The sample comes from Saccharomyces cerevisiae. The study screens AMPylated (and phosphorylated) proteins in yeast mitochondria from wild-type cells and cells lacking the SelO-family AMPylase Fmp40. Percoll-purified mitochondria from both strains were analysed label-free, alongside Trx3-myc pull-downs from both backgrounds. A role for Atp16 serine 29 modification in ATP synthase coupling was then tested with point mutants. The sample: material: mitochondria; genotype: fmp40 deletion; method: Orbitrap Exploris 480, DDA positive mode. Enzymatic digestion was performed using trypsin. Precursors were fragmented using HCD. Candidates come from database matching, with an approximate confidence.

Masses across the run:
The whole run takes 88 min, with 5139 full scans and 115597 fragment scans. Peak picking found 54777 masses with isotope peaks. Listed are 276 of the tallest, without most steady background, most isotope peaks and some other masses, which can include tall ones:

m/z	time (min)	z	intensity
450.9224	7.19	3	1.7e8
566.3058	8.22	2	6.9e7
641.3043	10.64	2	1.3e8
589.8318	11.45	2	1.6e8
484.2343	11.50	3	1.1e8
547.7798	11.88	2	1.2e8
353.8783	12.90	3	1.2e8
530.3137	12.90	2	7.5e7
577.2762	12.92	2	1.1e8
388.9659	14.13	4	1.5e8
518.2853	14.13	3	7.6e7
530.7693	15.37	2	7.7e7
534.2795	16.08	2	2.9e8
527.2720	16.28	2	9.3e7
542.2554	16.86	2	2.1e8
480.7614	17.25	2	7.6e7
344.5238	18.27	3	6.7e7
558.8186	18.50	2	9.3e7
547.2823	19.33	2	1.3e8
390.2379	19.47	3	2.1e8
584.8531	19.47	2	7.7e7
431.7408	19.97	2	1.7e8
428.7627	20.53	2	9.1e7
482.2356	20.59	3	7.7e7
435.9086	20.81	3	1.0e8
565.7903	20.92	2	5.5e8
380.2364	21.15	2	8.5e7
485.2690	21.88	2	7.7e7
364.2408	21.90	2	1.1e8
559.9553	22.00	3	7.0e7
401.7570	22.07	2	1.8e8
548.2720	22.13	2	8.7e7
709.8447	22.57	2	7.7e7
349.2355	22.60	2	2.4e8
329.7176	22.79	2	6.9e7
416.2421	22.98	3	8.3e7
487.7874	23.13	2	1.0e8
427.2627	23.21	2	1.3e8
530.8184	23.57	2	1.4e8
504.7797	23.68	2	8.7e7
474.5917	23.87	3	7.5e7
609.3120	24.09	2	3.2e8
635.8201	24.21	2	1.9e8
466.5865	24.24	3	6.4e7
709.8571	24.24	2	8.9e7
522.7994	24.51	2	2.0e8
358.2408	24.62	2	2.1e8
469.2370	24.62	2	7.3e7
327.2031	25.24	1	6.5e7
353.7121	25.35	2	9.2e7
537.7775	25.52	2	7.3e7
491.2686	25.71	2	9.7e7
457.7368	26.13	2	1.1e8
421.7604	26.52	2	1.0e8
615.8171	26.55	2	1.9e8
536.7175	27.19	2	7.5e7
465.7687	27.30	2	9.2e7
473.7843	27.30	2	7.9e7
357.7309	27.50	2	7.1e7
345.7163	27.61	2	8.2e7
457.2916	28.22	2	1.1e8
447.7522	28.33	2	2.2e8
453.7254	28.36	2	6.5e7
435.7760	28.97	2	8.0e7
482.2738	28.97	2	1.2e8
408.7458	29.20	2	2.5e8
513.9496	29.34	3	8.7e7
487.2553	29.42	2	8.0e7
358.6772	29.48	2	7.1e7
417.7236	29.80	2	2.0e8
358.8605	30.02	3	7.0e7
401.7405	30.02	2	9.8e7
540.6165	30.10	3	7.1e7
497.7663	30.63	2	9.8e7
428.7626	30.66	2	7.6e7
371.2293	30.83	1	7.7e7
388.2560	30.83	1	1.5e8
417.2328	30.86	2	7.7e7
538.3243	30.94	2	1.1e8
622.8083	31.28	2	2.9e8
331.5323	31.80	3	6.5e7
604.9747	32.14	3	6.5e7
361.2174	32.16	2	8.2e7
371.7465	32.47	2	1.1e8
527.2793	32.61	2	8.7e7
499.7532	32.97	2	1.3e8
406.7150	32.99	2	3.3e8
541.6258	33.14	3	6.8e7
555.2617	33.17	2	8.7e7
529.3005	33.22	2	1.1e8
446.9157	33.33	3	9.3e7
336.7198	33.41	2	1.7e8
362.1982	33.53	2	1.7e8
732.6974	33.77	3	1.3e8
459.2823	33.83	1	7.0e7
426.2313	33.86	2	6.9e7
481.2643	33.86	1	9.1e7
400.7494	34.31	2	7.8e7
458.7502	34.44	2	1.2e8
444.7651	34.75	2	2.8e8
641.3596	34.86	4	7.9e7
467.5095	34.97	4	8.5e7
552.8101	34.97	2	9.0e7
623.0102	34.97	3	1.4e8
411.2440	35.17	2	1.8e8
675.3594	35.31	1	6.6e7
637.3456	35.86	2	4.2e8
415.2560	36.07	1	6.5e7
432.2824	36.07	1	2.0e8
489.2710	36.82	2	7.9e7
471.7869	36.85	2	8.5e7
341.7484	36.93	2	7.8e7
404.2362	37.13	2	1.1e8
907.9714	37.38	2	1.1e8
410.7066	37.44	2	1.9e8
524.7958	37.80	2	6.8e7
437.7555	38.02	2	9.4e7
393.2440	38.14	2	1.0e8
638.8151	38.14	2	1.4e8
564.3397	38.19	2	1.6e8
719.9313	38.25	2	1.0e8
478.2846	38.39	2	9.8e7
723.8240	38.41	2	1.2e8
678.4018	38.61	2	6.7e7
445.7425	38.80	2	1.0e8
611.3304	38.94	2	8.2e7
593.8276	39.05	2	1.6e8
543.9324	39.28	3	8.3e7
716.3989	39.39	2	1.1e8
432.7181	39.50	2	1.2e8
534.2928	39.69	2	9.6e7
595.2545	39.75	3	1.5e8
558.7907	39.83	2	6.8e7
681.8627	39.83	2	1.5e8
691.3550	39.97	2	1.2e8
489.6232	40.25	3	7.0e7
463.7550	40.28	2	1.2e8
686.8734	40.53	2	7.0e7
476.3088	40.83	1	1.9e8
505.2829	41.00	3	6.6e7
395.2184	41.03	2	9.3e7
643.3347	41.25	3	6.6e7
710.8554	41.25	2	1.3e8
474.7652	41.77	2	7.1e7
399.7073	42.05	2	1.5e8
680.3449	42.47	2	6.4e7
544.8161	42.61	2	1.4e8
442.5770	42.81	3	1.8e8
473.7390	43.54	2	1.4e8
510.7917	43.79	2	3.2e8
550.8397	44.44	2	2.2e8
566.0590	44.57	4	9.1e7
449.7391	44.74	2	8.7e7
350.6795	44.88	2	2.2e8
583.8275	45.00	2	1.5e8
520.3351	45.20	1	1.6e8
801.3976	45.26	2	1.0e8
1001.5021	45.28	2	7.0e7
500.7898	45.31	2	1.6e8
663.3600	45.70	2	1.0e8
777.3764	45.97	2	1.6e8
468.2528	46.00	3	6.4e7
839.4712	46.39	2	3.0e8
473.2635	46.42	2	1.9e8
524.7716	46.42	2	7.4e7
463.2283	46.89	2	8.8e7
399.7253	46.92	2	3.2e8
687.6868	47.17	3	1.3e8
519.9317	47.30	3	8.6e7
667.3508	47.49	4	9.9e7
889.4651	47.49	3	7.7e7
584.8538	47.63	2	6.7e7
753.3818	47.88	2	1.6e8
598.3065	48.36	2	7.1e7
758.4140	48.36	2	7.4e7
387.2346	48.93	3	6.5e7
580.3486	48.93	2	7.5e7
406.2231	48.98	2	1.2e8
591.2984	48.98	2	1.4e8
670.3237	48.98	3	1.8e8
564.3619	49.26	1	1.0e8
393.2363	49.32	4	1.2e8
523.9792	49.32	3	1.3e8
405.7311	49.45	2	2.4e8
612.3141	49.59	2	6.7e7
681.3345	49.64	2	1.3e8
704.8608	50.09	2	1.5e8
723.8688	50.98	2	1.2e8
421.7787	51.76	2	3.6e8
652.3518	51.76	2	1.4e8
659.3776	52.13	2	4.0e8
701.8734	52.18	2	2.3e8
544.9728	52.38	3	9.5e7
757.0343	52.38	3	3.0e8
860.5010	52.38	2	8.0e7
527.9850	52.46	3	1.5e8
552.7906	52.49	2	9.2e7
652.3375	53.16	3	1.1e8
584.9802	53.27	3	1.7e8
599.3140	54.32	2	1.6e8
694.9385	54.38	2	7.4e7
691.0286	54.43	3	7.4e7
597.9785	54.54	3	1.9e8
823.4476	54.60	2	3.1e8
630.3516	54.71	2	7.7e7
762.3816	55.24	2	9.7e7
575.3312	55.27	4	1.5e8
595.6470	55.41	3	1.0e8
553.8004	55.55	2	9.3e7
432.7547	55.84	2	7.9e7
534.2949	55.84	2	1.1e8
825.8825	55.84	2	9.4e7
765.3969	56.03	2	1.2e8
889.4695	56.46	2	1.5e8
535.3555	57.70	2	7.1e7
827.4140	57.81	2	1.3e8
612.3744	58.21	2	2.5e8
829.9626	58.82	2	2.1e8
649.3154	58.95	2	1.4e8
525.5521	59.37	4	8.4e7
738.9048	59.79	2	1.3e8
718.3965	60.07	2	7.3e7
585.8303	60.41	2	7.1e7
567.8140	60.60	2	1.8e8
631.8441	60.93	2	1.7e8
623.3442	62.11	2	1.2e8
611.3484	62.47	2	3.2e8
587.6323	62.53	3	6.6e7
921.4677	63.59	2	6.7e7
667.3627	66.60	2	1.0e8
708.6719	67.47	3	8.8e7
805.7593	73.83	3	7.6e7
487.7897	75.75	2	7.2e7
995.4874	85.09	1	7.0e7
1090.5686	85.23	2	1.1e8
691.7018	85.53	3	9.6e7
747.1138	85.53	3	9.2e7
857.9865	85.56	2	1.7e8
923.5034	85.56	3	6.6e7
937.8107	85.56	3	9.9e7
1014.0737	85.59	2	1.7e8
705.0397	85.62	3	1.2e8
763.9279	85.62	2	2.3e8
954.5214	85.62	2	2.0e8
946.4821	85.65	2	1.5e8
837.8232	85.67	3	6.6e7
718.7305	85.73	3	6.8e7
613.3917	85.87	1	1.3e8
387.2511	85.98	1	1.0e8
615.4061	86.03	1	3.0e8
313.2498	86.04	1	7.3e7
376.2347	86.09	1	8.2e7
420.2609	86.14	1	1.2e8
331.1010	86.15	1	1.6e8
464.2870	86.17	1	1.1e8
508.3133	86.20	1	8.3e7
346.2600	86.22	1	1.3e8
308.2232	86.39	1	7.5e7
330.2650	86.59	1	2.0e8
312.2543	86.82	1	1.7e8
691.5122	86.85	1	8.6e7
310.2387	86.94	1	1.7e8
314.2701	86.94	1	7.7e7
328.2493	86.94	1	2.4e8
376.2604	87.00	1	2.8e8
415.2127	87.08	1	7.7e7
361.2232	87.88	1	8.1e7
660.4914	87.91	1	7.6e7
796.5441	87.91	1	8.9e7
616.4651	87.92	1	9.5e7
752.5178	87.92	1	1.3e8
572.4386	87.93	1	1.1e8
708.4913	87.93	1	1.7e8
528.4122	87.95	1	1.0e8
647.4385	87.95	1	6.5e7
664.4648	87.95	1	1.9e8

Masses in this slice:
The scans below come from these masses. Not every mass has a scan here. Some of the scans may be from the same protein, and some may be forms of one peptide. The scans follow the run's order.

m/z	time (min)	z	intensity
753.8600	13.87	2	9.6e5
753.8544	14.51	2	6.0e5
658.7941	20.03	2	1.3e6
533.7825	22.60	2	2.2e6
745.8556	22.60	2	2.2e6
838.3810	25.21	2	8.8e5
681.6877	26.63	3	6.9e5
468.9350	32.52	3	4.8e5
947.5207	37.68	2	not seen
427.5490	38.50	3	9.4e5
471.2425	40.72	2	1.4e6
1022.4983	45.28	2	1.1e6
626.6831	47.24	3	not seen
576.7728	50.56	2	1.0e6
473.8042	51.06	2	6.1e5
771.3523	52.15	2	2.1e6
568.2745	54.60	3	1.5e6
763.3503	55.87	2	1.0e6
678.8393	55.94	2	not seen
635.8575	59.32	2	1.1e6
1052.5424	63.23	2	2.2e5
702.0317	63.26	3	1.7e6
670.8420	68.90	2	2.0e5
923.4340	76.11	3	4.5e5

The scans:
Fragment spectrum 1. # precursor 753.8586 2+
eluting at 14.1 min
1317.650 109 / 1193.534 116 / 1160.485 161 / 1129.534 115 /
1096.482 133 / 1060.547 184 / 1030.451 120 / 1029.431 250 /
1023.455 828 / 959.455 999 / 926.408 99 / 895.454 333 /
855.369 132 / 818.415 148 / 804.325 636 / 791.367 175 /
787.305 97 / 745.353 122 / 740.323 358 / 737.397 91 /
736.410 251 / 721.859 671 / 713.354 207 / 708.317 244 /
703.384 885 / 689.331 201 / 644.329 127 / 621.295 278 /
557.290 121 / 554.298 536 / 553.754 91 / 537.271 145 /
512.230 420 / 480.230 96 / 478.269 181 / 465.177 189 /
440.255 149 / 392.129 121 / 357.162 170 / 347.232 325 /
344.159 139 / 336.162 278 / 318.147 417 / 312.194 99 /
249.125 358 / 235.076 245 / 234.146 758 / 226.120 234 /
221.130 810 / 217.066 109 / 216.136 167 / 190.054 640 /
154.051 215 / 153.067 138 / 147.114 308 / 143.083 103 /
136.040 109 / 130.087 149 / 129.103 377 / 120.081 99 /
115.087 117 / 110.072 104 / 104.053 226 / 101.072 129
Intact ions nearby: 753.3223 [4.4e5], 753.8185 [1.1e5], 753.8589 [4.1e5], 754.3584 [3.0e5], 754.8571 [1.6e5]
Best candidate: [Acetyl]-M[Oxidation]EQNKDPQMISK
How sure: 0.90
Annotation:
ion	m/z
Q immonium	101.072
M immonium	104.053
y1-H2O	129.103
y1-NH3	130.087
y1	147.114
b1	190.054
y2-H2O	216.136
y2	234.146
y3	347.232
PQM internal	357.162
y4	478.269
y6	703.384
precursor-CH4SO 2+	721.859
b6-CH4SO	740.323
precursor-NH3 2+	745.353
b6-NH3	787.305
b6	804.325
y7	818.415
b8	1029.431
y9	1060.547
b9-CH4SO	1096.482
b9	1160.485
y11	1317.650

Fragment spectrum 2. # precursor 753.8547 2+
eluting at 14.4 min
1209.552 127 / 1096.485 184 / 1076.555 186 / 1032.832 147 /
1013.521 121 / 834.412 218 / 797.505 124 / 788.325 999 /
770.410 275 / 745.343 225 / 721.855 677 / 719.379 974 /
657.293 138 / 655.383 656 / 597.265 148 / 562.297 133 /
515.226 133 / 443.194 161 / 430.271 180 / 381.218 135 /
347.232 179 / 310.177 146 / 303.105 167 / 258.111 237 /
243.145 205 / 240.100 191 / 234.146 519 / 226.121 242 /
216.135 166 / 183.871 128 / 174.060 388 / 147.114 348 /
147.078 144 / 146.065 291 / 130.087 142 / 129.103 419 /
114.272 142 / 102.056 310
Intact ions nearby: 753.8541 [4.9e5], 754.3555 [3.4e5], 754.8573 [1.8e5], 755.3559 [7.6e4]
Same precursor as scan 1 and at about the same time. A modification may sit on another residue here, which would move the fragments between the two sites. Shared peaks include scan 1's y1, y2 and y3.
Best candidate: [Acetyl]-MEQNKDPQM[Oxidation]ISK
How sure: 0.99
Annotation:
ion	m/z
E immonium	102.056
y1-H2O	129.103
y1-NH3	130.087
a1	146.065
y1	147.114
b1	174.060
y2-H2O	216.135
PQ internal	226.121
y2	234.146
EQ-H2O internal	240.100
NK internal	243.145
EQ internal	258.111
b2	303.105
y3	347.232
y4-CH4SO	430.271
b7 2+	443.194
y6-CH4SO	655.383
y6	719.379
precursor-CH4SO 2+	721.855
precursor-NH3 2+	745.343
y7-CH4SO	770.410
b6	788.325
y7	834.412
y9	1076.555
b9-CH4SO	1096.485

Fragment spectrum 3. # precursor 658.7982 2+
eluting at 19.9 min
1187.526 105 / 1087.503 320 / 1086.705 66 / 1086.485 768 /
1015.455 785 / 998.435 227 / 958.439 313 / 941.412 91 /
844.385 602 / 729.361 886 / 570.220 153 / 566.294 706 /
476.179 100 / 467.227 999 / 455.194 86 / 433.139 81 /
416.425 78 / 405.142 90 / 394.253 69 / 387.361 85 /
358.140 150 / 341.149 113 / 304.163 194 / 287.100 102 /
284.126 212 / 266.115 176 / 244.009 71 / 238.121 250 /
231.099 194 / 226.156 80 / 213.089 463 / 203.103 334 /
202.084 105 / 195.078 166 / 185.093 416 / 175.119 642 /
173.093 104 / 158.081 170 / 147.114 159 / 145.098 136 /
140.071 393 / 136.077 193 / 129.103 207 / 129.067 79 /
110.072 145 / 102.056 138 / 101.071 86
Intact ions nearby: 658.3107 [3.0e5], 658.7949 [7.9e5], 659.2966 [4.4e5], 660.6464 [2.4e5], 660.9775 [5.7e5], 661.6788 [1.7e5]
Best candidate: ETAGNDYVYER
How sure: 0.90
Annotation:
ion	m/z
AG-CO internal	101.071
a1	102.056
AG internal	129.067
Y immonium	136.077
TA-CO internal	145.098
TA internal	173.093
y1	175.119
a2	203.103
b2-H2O	213.089
b2	231.099
b3-H2O	284.126
GND internal	287.100
y2	304.163
b4-H2O	341.149
AGND internal	358.140
b5-H2O	455.194
y3	467.227
y4	566.294
b6-H2O	570.220
y5	729.361
y6	844.385
y7-NH3	941.412
y7	958.439
y8-NH3	998.435
y8	1015.455
y9	1086.485
y10	1187.526

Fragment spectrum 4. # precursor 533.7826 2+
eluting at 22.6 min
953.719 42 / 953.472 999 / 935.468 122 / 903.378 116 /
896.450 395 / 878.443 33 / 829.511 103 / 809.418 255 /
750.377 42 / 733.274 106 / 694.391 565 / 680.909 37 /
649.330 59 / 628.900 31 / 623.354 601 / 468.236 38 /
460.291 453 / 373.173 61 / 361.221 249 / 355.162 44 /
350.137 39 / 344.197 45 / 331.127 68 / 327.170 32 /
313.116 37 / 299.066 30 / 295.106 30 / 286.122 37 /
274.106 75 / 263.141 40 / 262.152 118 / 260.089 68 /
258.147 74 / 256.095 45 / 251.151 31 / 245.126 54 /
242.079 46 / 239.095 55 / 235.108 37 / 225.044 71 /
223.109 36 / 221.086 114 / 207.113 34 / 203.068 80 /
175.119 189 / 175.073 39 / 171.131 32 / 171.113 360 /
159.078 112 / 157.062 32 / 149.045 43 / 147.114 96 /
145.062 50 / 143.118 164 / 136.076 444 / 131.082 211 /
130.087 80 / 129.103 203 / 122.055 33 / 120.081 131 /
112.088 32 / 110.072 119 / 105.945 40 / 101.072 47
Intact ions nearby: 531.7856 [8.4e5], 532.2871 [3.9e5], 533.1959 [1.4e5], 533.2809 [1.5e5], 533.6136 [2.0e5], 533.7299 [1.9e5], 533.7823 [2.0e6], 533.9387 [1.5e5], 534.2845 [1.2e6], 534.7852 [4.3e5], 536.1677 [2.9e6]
Best candidate: LGSDAYVVSR
How sure: 0.99
Annotation:
ion	m/z
R-NH3 immonium	112.088
Y immonium	136.076
a2	143.118
GS internal	145.062
b2	171.113
SD-CO internal	175.073
y1	175.119
SD internal	203.068
AY-CO internal	207.113
AY internal	235.108
GSD-H2O internal	242.079
y2-NH3	245.126
SDA-H2O internal	256.095
b3	258.147
GSD internal	260.089
y2	262.152
YV internal	263.141
SDA internal	274.106
GSDA internal	331.127
y3-NH3	344.197
DAY internal	350.137
b4-H2O	355.162
y3	361.221
b4	373.173
y4	460.291
y9-H2O 2+	468.236
y5	623.354
y6	694.391
y7	809.418
y8-H2O	878.443
y8	896.450
y9-H2O	935.468
y9	953.472

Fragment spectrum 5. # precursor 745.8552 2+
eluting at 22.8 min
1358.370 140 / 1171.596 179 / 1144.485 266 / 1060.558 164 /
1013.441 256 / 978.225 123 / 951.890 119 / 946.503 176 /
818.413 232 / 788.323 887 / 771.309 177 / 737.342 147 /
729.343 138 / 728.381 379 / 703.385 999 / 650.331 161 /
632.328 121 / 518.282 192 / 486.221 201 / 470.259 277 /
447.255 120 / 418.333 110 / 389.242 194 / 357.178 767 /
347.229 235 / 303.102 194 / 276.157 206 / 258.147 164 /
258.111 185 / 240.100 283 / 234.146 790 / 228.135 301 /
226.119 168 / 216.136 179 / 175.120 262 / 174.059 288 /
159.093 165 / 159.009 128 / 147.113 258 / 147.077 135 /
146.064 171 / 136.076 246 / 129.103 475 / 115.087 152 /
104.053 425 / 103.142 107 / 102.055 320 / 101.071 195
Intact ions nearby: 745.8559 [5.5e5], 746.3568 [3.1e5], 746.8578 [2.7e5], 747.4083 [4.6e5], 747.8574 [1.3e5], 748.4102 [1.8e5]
Against scan 2, the neutral mass is about 16.00 Da lighter. Shared peaks include that scan's b1, b2, b6, y1, y2 and y3. Moved by the same mass: scan 2's y6 to 703.385, y7 to 818.413, y9 to 1060.558.
Best candidate: [Acetyl]-MEQNKDPQMISK
How sure: 0.99
Annotation:
ion	m/z
Q immonium	101.071
E immonium	102.055
M immonium	104.053
y1-H2O	129.103
a1	146.064
y1	147.113
b1	174.059
y2-H2O	216.136
PQ internal	226.119
y2	234.146
EQ-H2O internal	240.100
EQ internal	258.111
b2	303.102
y3	347.229
y11-H2O 2+	650.331
y6	703.385
precursor-NH3 2+	737.342
b6-NH3	771.309
b6	788.323
y7	818.413
y8	946.503
b8	1013.441
y9	1060.558
b9	1144.485
y10-NH3	1171.596

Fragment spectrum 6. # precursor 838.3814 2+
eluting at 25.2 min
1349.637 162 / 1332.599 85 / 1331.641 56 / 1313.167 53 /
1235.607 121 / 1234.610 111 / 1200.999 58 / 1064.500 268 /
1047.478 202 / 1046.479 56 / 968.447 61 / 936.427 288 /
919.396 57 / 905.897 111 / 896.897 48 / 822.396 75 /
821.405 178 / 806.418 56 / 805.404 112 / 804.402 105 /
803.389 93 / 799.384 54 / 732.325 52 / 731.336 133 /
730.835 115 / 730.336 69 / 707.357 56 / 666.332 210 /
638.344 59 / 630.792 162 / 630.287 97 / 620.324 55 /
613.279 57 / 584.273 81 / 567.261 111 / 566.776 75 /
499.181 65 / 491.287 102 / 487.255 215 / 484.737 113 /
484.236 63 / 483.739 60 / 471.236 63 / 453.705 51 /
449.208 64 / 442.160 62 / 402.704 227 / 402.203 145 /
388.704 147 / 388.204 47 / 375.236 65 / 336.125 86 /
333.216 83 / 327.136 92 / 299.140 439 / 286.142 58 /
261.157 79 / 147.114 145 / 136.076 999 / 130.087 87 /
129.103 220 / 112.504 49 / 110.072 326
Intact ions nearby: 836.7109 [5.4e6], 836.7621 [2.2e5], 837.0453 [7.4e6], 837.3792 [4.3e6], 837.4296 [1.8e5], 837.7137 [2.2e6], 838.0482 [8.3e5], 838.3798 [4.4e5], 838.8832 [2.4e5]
Best candidate: YYN[Deamidated]GLQDNSEGTSVK
How sure: 0.99
Annotation:
ion	m/z
y1-H2O	129.103
y1-NH3	130.087
Y immonium	136.076
y1	147.114
N[Deamidated]GL internal	286.142
a2	299.140
b2	327.136
y3	333.216
y8-H2O 2+	402.203
b3	442.160
YN[Deamidated]GL internal	449.208
y5	491.287
b4	499.181
y6	620.324
y7	707.357
y8-H2O	803.389
y8	821.405
y9-NH3	919.396
y9	936.427
y10-H2O	1046.479
y10-NH3	1047.478
y10	1064.500
y12	1234.610
y12 isotope	1235.607
y13-H2O	1331.641
y13-NH3	1332.599
y13	1349.637

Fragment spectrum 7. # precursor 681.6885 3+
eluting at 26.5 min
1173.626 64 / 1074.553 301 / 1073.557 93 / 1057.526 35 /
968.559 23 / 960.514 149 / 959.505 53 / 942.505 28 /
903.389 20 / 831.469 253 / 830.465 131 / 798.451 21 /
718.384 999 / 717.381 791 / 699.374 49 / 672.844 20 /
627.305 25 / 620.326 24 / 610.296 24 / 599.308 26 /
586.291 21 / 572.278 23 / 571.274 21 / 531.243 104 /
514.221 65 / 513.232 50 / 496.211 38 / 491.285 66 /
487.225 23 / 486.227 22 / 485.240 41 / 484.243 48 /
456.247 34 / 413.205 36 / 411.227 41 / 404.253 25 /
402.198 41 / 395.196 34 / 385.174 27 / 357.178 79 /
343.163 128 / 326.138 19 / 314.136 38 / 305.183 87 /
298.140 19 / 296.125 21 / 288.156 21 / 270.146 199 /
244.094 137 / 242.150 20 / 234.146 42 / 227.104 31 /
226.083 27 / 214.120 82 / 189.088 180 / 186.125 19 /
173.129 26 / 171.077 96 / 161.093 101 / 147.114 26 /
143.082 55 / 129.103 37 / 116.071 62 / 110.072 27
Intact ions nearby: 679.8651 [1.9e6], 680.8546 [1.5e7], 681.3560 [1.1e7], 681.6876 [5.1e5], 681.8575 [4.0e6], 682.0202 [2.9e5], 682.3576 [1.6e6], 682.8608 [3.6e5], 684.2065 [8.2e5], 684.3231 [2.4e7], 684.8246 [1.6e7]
Best candidate: RSENVIVLGHDGSVVEM[Oxidation]GK as its M+1 isotope
How sure: 0.60
Annotation:
ion	m/z
H immonium	110.072
y1-H2O	129.103
y1	147.114
y2-H2O	186.125
b4	487.225
b5	586.291
b6	699.374
b7	798.451
b9	968.559

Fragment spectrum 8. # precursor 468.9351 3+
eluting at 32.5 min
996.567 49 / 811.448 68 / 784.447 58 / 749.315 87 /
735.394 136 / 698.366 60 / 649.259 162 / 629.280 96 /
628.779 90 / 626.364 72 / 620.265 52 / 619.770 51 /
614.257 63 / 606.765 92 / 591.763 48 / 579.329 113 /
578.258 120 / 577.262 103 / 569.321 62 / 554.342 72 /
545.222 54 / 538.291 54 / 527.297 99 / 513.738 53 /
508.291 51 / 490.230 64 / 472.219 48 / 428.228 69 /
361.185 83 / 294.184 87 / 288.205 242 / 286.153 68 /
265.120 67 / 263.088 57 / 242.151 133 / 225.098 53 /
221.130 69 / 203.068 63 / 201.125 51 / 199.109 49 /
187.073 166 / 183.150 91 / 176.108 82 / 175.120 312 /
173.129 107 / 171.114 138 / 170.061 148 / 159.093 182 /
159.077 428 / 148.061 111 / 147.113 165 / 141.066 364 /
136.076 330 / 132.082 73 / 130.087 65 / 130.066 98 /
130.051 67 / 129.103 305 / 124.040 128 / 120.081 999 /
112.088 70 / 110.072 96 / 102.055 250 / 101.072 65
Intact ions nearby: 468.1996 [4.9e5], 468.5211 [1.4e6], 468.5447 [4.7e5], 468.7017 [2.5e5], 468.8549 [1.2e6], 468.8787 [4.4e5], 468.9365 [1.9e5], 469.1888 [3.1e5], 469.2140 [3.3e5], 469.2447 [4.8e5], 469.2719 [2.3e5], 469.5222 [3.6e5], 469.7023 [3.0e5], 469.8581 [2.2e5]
Best candidate: TPPIEIQVVSHGK
How sure: 0.90
Annotation:
ion	m/z
Q immonium	101.072
E immonium	102.055
H immonium	110.072
y1-H2O	129.103
y1-NH3	130.087
y1	147.113
a2	171.114
b2	199.109
y4	428.228
y5	527.297
b5	538.291
y6	626.364

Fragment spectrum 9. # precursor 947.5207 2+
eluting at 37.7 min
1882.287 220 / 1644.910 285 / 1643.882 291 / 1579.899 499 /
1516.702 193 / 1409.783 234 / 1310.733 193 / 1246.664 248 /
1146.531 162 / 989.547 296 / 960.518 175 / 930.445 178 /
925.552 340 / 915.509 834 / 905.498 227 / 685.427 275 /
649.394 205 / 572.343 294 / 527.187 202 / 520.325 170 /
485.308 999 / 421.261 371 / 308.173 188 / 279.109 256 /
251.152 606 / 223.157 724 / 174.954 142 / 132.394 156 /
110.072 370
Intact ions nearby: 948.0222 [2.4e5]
Best candidate: HIGIVQQEPVLM[Oxidation]SGTIR
How sure: 0.90
Annotation:
ion	m/z
H immonium	110.072
a2	223.157
b2	251.152
b3	308.173
b4	421.261
b5	520.325
b8	905.498
y9-CH4SO	925.552
y9	989.547
y11	1246.664
y13-CH4SO	1409.783
y15-CH4SO	1579.899
y15	1643.882

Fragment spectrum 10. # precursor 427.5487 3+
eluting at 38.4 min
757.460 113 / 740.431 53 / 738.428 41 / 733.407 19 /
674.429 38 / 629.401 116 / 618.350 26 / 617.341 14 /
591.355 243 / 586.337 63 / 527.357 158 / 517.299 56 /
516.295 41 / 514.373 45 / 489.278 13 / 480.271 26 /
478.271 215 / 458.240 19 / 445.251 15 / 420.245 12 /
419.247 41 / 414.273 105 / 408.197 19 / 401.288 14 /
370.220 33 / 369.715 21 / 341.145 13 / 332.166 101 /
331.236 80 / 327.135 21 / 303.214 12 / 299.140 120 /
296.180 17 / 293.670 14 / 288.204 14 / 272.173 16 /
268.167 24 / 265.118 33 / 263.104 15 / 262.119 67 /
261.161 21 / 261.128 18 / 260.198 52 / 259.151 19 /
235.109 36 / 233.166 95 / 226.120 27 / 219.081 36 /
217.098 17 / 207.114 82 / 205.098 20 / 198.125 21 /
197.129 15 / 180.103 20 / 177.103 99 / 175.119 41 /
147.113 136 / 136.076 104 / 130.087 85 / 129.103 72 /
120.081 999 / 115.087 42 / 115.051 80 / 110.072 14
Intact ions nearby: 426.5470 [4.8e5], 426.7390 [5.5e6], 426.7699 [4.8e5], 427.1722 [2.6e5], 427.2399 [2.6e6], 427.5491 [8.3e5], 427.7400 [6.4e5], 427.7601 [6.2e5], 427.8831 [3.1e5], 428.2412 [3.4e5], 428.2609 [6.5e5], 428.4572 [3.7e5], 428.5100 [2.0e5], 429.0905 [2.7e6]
Best candidate: LGDFDFPADRK
How sure: 0.99
Annotation:
ion	m/z
F immonium	120.081
y1-H2O	129.103
y1-NH3	130.087
y1	147.113
y5 2+	293.670
y2	303.214
y4	489.278
y5	586.337
y6	733.407

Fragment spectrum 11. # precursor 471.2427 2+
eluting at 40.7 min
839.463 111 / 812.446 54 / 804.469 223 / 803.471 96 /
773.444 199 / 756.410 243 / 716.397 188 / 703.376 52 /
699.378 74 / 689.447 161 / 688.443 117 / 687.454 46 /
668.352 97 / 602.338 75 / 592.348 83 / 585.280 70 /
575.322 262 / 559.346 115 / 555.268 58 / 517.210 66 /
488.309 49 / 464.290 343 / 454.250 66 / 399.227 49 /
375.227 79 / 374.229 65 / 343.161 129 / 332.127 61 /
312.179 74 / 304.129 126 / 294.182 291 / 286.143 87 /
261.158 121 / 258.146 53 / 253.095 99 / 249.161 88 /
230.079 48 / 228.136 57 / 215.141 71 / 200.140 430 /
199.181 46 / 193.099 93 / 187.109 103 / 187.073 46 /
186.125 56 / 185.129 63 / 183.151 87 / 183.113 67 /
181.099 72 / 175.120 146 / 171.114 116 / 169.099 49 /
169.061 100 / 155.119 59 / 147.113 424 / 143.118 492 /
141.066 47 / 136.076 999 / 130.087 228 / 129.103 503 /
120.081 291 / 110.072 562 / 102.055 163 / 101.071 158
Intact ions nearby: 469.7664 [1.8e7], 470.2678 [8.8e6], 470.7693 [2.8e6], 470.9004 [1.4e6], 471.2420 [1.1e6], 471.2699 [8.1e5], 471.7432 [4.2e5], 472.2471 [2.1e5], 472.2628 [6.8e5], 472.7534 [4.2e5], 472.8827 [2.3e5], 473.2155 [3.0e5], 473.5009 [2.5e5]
Best candidate: EGYQGLFK
How sure: 0.99
Annotation:
ion	m/z
Q immonium	101.071
a1	102.055
F immonium	120.081
y1-H2O	129.103
y1-NH3	130.087
Y immonium	136.076
y1	147.113
b2-H2O	169.061
b2	187.073
y2	294.182
b3-H2O	332.127
y4	464.290
b5-H2O	517.210
y5-NH3	575.322
y5	592.348

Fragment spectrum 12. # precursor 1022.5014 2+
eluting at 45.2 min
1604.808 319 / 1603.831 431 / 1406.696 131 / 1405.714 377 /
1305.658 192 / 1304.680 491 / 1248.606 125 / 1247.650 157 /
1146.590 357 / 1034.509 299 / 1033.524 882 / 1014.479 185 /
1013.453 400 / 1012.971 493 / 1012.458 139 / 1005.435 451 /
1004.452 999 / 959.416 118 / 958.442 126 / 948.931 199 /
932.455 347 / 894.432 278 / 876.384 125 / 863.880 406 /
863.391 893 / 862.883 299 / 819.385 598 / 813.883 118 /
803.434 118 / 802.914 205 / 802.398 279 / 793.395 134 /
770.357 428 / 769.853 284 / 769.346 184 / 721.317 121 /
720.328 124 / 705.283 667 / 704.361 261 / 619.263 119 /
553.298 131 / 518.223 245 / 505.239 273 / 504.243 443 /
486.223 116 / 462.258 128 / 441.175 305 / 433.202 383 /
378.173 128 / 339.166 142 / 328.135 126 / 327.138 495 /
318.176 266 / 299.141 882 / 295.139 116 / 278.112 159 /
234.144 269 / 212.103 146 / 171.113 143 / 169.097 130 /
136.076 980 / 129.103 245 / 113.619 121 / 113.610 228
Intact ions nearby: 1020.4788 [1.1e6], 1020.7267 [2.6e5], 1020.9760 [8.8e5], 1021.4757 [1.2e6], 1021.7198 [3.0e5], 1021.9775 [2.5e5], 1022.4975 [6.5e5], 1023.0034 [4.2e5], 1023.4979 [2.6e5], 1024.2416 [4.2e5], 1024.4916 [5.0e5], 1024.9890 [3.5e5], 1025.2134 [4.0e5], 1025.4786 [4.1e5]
Best candidate: YYNPTTGTITIDNQDISK
How sure: 0.99
Annotation:
ion	m/z
y1-H2O	129.103
Y immonium	136.076
y2	234.144
a2	299.141
b2	327.138
b3	441.175
y4	462.258
y6	704.361
y15-H2O 2+	793.395
y15 2+	802.398
y7	819.385
y8	932.455
y9	1033.524
y10	1146.590
y11	1247.650
y12	1304.680
y13	1405.714
y15	1603.831

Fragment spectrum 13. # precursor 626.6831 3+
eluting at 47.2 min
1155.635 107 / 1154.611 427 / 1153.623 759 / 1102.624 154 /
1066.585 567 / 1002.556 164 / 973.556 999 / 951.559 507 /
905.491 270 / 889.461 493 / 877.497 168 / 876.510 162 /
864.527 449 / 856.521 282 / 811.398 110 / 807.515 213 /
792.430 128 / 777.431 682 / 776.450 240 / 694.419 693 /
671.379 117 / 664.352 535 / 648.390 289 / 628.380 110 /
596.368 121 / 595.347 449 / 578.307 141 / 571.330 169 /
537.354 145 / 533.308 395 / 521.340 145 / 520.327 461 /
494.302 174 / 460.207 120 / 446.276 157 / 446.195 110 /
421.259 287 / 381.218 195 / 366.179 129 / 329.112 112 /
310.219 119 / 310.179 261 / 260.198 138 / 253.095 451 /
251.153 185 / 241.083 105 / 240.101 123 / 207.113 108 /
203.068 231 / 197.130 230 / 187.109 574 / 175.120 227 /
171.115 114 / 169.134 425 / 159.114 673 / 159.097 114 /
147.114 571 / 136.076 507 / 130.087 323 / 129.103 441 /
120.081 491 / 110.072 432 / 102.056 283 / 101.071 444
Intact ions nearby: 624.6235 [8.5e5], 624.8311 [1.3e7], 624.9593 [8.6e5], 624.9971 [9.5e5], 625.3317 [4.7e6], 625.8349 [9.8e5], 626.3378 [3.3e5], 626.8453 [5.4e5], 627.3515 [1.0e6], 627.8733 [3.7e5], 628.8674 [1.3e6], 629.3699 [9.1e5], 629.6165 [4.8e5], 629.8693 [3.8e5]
Against scan 9, the neutral mass is about 16.00 Da lighter. Recurring here: that scan's b2, b4, b5 and b8. Shifted by that mass: scan 9's y9 to 973.556.
Best candidate: HIGIVQQEPVLMSGTIR
How sure: 0.99
Annotation:
ion	m/z
Q immonium	101.071
E immonium	102.056
H immonium	110.072
y1	175.120
b2	251.153
b4	421.259
y4	446.276
b5	520.327
y5	533.308
b6	648.390
y6	664.352
b7	776.450
y7	777.431
y8	876.510
a8	877.497
b8	905.491
y9	973.556
b9	1002.556

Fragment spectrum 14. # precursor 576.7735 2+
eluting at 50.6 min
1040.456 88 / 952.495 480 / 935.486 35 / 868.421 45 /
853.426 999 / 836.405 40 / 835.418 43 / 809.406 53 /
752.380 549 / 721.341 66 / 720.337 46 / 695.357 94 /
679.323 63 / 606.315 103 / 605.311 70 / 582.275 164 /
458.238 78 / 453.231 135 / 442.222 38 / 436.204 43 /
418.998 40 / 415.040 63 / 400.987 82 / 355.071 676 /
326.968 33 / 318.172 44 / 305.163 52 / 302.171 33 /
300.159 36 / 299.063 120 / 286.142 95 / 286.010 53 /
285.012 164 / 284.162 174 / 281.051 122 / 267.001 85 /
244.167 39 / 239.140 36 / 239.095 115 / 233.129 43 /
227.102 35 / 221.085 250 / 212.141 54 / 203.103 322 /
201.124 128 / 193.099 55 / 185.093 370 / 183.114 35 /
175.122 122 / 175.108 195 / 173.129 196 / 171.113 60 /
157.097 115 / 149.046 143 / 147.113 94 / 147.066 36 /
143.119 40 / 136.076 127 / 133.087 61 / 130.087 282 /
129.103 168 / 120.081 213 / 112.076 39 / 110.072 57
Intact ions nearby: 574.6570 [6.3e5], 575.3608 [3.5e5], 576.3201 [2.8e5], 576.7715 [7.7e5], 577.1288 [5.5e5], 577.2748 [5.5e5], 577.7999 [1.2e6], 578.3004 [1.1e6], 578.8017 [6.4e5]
Compared with scan 10, the neutral mass is about 128.09 Da lighter. Moved by the same mass: scan 10's y2 to 175.122 (y1 here), y5 to 458.238 (y4 here), y6 to 605.311 (y5 here).
Best candidate: LGDFDFPADR
How sure: 0.90
Annotation:
ion	m/z
F immonium	120.081
a2	143.119
b2	171.113
y1	175.122
b3	286.142
y4	458.238
y5	605.311
y6	720.337

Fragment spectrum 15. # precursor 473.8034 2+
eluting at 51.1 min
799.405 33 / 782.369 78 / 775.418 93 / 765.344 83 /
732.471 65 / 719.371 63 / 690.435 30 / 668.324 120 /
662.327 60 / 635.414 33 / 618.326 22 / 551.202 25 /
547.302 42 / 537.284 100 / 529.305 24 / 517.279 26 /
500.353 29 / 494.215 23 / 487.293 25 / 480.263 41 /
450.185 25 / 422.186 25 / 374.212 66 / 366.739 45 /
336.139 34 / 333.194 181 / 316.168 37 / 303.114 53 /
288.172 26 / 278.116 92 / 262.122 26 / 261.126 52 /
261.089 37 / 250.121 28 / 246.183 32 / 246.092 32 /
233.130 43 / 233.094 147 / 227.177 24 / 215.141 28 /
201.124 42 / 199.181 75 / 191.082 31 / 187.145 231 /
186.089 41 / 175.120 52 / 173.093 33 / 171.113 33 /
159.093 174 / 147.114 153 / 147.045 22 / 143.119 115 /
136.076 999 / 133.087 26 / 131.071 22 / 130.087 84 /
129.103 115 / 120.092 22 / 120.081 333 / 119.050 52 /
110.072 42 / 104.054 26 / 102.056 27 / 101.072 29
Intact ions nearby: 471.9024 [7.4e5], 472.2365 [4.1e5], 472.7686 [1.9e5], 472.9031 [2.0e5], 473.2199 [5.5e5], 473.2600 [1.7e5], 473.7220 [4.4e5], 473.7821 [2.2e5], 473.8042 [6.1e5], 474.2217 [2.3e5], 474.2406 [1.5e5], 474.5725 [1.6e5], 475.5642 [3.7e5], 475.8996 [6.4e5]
Best candidate: TLPYIIVK
How sure: 0.45
Annotation:
ion	m/z
y1-H2O	129.103
y1-NH3	130.087
Y immonium	136.076
y1	147.114
a2	187.145
b2	215.141
y2	246.183
y6 2+	366.739
LPY internal	374.212
LPYI internal	487.293
y5	635.414
y6	732.471

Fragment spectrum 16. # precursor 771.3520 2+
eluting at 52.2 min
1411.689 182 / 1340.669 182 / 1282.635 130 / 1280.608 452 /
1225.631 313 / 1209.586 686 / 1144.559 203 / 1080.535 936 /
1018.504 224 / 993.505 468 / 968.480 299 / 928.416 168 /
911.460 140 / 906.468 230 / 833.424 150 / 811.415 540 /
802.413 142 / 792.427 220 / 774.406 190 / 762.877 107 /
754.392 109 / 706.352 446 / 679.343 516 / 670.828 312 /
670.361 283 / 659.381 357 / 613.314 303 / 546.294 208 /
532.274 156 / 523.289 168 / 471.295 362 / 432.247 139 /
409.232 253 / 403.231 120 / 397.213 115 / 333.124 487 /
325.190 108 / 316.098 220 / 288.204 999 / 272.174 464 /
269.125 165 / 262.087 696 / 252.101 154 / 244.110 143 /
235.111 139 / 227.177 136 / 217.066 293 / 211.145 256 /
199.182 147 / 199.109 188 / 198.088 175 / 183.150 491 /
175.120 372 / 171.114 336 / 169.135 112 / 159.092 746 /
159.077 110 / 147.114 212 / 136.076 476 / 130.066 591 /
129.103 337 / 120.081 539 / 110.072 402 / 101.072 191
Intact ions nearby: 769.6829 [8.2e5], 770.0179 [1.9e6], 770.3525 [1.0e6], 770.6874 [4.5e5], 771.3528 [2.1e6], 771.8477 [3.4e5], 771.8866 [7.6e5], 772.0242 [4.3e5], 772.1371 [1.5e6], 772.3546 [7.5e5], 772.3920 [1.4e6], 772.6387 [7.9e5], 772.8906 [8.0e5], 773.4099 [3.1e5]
Best candidate: M[Oxidation]NAESSNIFEDIR
How sure: 0.99
Annotation:
ion	m/z
F immonium	120.081
y1	175.120
b2-CH4SO	198.088
b2	262.087
b3-CH4SO	269.125
y2	288.204
b3-NH3	316.098
b3	333.124
y3	403.231
y4	532.274
y5	679.343
y6	792.427
y7	906.468
y8	993.505
y9	1080.535
y10	1209.586
y11	1280.608

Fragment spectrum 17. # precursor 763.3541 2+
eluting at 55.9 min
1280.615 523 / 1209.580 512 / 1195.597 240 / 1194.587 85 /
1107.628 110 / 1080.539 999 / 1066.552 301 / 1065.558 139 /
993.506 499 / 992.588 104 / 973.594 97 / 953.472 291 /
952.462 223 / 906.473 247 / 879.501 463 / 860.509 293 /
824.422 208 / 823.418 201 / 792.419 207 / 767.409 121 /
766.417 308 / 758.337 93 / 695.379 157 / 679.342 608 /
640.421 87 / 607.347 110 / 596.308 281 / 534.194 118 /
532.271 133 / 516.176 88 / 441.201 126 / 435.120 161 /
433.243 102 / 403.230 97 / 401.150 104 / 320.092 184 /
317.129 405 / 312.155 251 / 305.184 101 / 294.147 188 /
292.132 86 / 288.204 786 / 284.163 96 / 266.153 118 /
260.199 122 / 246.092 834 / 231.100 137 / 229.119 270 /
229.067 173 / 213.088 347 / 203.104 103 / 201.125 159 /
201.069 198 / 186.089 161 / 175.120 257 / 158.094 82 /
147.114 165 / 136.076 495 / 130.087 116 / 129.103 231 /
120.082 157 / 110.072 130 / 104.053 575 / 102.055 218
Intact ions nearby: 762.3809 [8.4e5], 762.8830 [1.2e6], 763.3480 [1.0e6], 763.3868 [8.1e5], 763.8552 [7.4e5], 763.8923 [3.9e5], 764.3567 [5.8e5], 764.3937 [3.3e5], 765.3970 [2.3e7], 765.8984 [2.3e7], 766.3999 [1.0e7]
Compared with scan 16, the neutral mass is about 16.00 Da lighter. Shared peaks include that scan's y4, y5, y6, y7, y8, y9, y10 and y11. Shifted by that mass: that scan's b2 to 246.092, b3 to 317.129.
Best candidate: MNAESSNIFEDIR
How sure: 0.99
Annotation:
ion	m/z
E immonium	102.055
M immonium	104.053
F immonium	120.082
y1-NH3	158.094
y1	175.120
NA internal	186.089
DI-CO internal	201.125
b2-NH3	229.067
DI internal	229.119
b2	246.092
y2	288.204
b3	317.129
y3	403.230
b5-NH3	516.176
y4	532.271
y5	679.342
y6	792.419
y7	906.473
y8	993.506
y9	1080.539
y10	1209.580
y11	1280.615
Probable second peptide in the scan: ETVELESEAFELK (2+, m/z 762.38): y1 147.114, b2 231.100, y2 260.199, y5 607.347, y7 823.418, y8 952.462, y9 1065.558, y10 1194.587

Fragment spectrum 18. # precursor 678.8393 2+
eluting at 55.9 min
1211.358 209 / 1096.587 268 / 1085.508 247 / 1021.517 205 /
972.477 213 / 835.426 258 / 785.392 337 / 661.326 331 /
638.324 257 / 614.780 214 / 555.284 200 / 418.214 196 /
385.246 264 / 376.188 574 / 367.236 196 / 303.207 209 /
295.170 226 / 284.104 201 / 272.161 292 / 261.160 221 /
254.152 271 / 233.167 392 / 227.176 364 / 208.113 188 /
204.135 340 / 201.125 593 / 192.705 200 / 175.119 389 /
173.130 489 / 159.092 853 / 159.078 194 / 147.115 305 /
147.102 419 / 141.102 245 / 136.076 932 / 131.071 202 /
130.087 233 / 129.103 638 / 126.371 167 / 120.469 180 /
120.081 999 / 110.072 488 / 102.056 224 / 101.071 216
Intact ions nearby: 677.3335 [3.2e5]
Best candidate: TGIWNFSTVM[Oxidation]GK
How sure: 0.98
Annotation:
ion	m/z
F immonium	120.081
y1-H2O	129.103
y1-NH3	130.087
y1	147.115
b2	159.078
W immonium	159.092
y2	204.135
b3-H2O	254.152
b3	272.161
y6	638.324
y7	785.392
y9-CH4SO	1021.517
y9	1085.508

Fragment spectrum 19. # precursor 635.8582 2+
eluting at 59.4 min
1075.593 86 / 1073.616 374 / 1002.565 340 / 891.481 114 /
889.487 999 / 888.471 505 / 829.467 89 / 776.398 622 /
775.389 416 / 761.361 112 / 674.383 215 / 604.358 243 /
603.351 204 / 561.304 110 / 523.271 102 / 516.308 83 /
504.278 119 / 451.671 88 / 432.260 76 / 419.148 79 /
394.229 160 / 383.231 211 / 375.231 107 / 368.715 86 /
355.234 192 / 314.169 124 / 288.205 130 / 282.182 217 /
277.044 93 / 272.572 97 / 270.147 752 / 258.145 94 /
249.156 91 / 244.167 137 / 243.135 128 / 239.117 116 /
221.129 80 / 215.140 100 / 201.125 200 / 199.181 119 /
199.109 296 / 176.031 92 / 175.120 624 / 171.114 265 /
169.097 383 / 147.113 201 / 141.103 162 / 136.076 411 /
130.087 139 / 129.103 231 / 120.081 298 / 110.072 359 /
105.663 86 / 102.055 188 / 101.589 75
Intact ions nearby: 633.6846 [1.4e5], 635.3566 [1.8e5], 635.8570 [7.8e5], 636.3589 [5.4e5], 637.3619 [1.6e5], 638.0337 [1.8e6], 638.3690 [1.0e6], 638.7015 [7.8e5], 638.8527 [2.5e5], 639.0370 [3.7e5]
Best candidate: TPAILGDVLTDR
How sure: 0.99
Annotation:
ion	m/z
a2	171.114
y1	175.120
b2	199.109
b3	270.147
PAI internal	282.182
a4	355.234
b4	383.231
y4	504.278
y5	603.351
y7	775.389
y8	888.471

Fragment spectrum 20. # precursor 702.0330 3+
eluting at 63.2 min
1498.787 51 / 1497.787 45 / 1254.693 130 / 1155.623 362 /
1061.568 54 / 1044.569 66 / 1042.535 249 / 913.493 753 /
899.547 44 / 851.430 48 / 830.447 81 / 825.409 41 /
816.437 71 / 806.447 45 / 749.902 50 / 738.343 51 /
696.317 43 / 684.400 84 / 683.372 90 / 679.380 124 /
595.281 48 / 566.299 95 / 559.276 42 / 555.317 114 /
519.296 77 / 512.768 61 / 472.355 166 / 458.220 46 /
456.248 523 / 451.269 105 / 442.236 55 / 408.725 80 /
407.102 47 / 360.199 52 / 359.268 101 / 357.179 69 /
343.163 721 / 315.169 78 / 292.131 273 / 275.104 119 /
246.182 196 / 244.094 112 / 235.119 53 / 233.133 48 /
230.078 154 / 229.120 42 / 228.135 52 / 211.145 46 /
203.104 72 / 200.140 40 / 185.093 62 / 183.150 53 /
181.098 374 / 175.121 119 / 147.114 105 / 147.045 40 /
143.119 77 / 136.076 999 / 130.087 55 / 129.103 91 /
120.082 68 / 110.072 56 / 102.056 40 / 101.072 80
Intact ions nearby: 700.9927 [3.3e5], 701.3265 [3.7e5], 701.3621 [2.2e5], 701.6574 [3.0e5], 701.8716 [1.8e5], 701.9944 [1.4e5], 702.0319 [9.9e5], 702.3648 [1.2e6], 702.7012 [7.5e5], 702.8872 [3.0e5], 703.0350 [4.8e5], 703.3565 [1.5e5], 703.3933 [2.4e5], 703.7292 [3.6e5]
Best candidate: YQTTLDQVLEPHIDYLR
How sure: 0.99
Annotation:
ion	m/z
Q immonium	101.072
E immonium	102.056
H immonium	110.072
Y immonium	136.076
y1	175.121
TT-H2O internal	185.093
QV-CO internal	200.140
TT internal	203.104
QV internal	228.135
LD internal	229.120
PH internal	235.119
DQ internal	244.094
b2-NH3	275.104
b2	292.131
DQV internal	343.163
LDQ internal	357.179
y6 2+	408.725
y3	451.269
LDQV internal	456.248
y8-H2O 2+	512.768
y4	566.299
y5	679.380
y11-NH3 2+	683.372
y6	816.437
y7	913.493
y8	1042.535
y9	1155.623
y10	1254.693
y12	1497.787
y12 isotope	1498.787

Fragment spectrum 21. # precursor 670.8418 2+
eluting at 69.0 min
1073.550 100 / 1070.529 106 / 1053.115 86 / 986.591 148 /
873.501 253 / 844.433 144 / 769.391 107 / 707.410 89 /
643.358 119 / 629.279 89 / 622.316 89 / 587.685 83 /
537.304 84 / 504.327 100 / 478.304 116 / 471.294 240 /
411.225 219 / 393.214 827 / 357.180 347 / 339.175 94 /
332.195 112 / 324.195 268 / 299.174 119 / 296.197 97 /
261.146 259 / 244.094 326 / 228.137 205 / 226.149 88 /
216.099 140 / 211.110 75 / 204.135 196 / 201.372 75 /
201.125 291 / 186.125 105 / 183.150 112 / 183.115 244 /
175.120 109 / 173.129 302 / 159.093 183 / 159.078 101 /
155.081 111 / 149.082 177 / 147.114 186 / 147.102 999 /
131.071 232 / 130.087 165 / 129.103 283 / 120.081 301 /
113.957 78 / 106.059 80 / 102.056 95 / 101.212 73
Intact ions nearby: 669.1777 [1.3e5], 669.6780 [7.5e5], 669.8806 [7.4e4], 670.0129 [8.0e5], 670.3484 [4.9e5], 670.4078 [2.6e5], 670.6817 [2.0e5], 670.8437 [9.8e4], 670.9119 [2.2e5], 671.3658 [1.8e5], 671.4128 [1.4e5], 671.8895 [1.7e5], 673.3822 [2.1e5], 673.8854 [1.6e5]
Against scan 18, this peptide measures about 15.99 Da lighter. Recurring here: that scan's b2, y1 and y2. Moved by the same mass: scan 18's y6 to 622.316, y7 to 769.391.
Best candidate: TGIWNFSTVMGK
How sure: 0.90
Annotation:
ion	m/z
F immonium	120.081
y1-H2O	129.103
y1-NH3	130.087
y1	147.114
b2	159.078
W immonium	159.093
y2-H2O	186.125
y2	204.135
y6	622.316
y7	769.391

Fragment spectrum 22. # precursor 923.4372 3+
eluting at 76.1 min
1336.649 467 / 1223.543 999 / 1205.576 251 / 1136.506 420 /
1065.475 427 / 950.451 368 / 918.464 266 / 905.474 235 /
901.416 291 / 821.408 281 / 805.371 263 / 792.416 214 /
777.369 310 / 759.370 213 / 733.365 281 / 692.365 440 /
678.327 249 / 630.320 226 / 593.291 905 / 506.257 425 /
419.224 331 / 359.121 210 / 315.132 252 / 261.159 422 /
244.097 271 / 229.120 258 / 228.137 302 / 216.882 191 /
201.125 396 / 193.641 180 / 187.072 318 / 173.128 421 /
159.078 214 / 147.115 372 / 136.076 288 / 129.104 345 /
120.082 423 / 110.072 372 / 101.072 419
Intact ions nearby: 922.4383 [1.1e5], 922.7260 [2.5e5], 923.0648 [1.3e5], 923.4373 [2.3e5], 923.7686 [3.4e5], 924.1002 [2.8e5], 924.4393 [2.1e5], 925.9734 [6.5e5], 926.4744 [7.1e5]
Best candidate: SLNEDVFLEAGEQLSADEEVSSSANK
How sure: 0.99
Annotation:
ion	m/z
Q immonium	101.072
F immonium	120.082
y1-H2O	129.104
y1	147.115
SA internal	159.078
a2	173.128
GE internal	187.072
b2	201.125
LN internal	228.137
EV internal	229.120
NE internal	244.097
y2	261.159
GEQ internal	315.132
NED internal	359.121
y4	419.224
y5	506.257
y6	593.291
y7	692.365
b7	805.371
y8	821.408
b8-NH3	901.416
b8	918.464
y9	950.451
y10	1065.475
y11	1136.506
y12	1223.543
y13	1336.649

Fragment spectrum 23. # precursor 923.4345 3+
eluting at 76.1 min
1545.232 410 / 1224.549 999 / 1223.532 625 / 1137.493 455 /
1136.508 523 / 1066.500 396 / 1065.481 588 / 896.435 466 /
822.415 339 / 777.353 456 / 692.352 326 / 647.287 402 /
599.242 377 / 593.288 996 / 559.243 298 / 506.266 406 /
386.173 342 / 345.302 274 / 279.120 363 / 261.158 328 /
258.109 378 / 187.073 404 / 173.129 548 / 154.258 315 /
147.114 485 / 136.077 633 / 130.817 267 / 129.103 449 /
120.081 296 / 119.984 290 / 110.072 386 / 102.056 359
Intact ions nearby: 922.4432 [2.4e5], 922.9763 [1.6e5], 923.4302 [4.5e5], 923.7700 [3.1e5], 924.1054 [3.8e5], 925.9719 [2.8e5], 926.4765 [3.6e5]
Same precursor as scan 22 and at about the same time. Shared peaks include scan 22's y1, y2, y5, y6, y7, y10, y11 and y12.
Best candidate: SLNEDVFLEAGEQLSADEEVSSSANK
How sure: 0.90
Annotation:
ion	m/z
E immonium	102.056
F immonium	120.081
y1-H2O	129.103
y1	147.114
a2	173.129
EAG internal	258.109
y2	261.158
AGEQ internal	386.173
y5	506.266
b5	559.243
y6	593.288
y7	692.352
y10	1065.481
y11	1136.508
y12	1223.532

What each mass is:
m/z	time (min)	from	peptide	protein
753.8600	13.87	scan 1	[Acetyl]-M[Oxidation]EQNKDPQMISK	CMC1
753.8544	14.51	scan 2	[Acetyl]-MEQNKDPQM[Oxidation]ISK	CMC1
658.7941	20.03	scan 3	ETAGNDYVYER	MTF2
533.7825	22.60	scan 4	LGSDAYVVSR	MDL2
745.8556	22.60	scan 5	[Acetyl]-MEQNKDPQMISK	CMC1
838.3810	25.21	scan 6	YYN[Deamidated]GLQDNSEGTSVK	MTF2
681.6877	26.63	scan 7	RSENVIVLGHDGSVVEM[Oxidation]GK as its M+1 isotope (uncertain)	MDL2, if the peptide is right
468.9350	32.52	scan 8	TPPIEIQVVSHGK	RRG8
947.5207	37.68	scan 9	HIGIVQQEPVLM[Oxidation]SGTIR	MDL2
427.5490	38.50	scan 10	LGDFDFPADRK	MTF2
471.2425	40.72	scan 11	EGYQGLFK	SAL1
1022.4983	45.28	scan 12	YYNPTTGTITIDNQDISK	MDL2
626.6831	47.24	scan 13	HIGIVQQEPVLMSGTIR	MDL2
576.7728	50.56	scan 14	LGDFDFPADR	MTF2
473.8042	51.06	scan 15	TLPYIIVK (only a guess)	MTF2, if the peptide is right
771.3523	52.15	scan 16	M[Oxidation]NAESSNIFEDIR	MTF2
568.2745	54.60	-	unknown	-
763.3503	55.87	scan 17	MNAESSNIFEDIR	MTF2
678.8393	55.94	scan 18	TGIWNFSTVM[Oxidation]GK	ARO10
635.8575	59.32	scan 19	TPAILGDVLTDR	ARO10
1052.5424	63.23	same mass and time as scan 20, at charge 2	YQTTLDQVLEPHIDYLR	MTF2
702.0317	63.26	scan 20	YQTTLDQVLEPHIDYLR	MTF2
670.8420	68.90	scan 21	TGIWNFSTVMGK	ARO10
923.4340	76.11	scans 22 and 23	SLNEDVFLEAGEQLSADEEVSSSANK	MTF2

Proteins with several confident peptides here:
- Scans 3, 6, 10, 14, 16, 17, 20, 22 and 23: 7 peptides of Mitochondrial translation factor 2 (MTF2, P10849). These scans cover residues 82-96, 122-132, 207-223, 254-266, 294-304 and 381-406 of its 440 residues. Scan 15 may belong here too.
- Scans 4, 9, 12 and 13: 3 peptides of ATP-dependent permease MDL2, mitochondrial (MDL2, P33311). These scans cover residues 231-240, 497-514 and 523-539 of its 773 residues. Scan 7 may belong here too.
- Scans 18, 19 and 21: 2 peptides of Transaminated amino acid decarboxylase (ARO10, Q06408). These scans cover residues 256-267 and 281-292 of its 635 residues.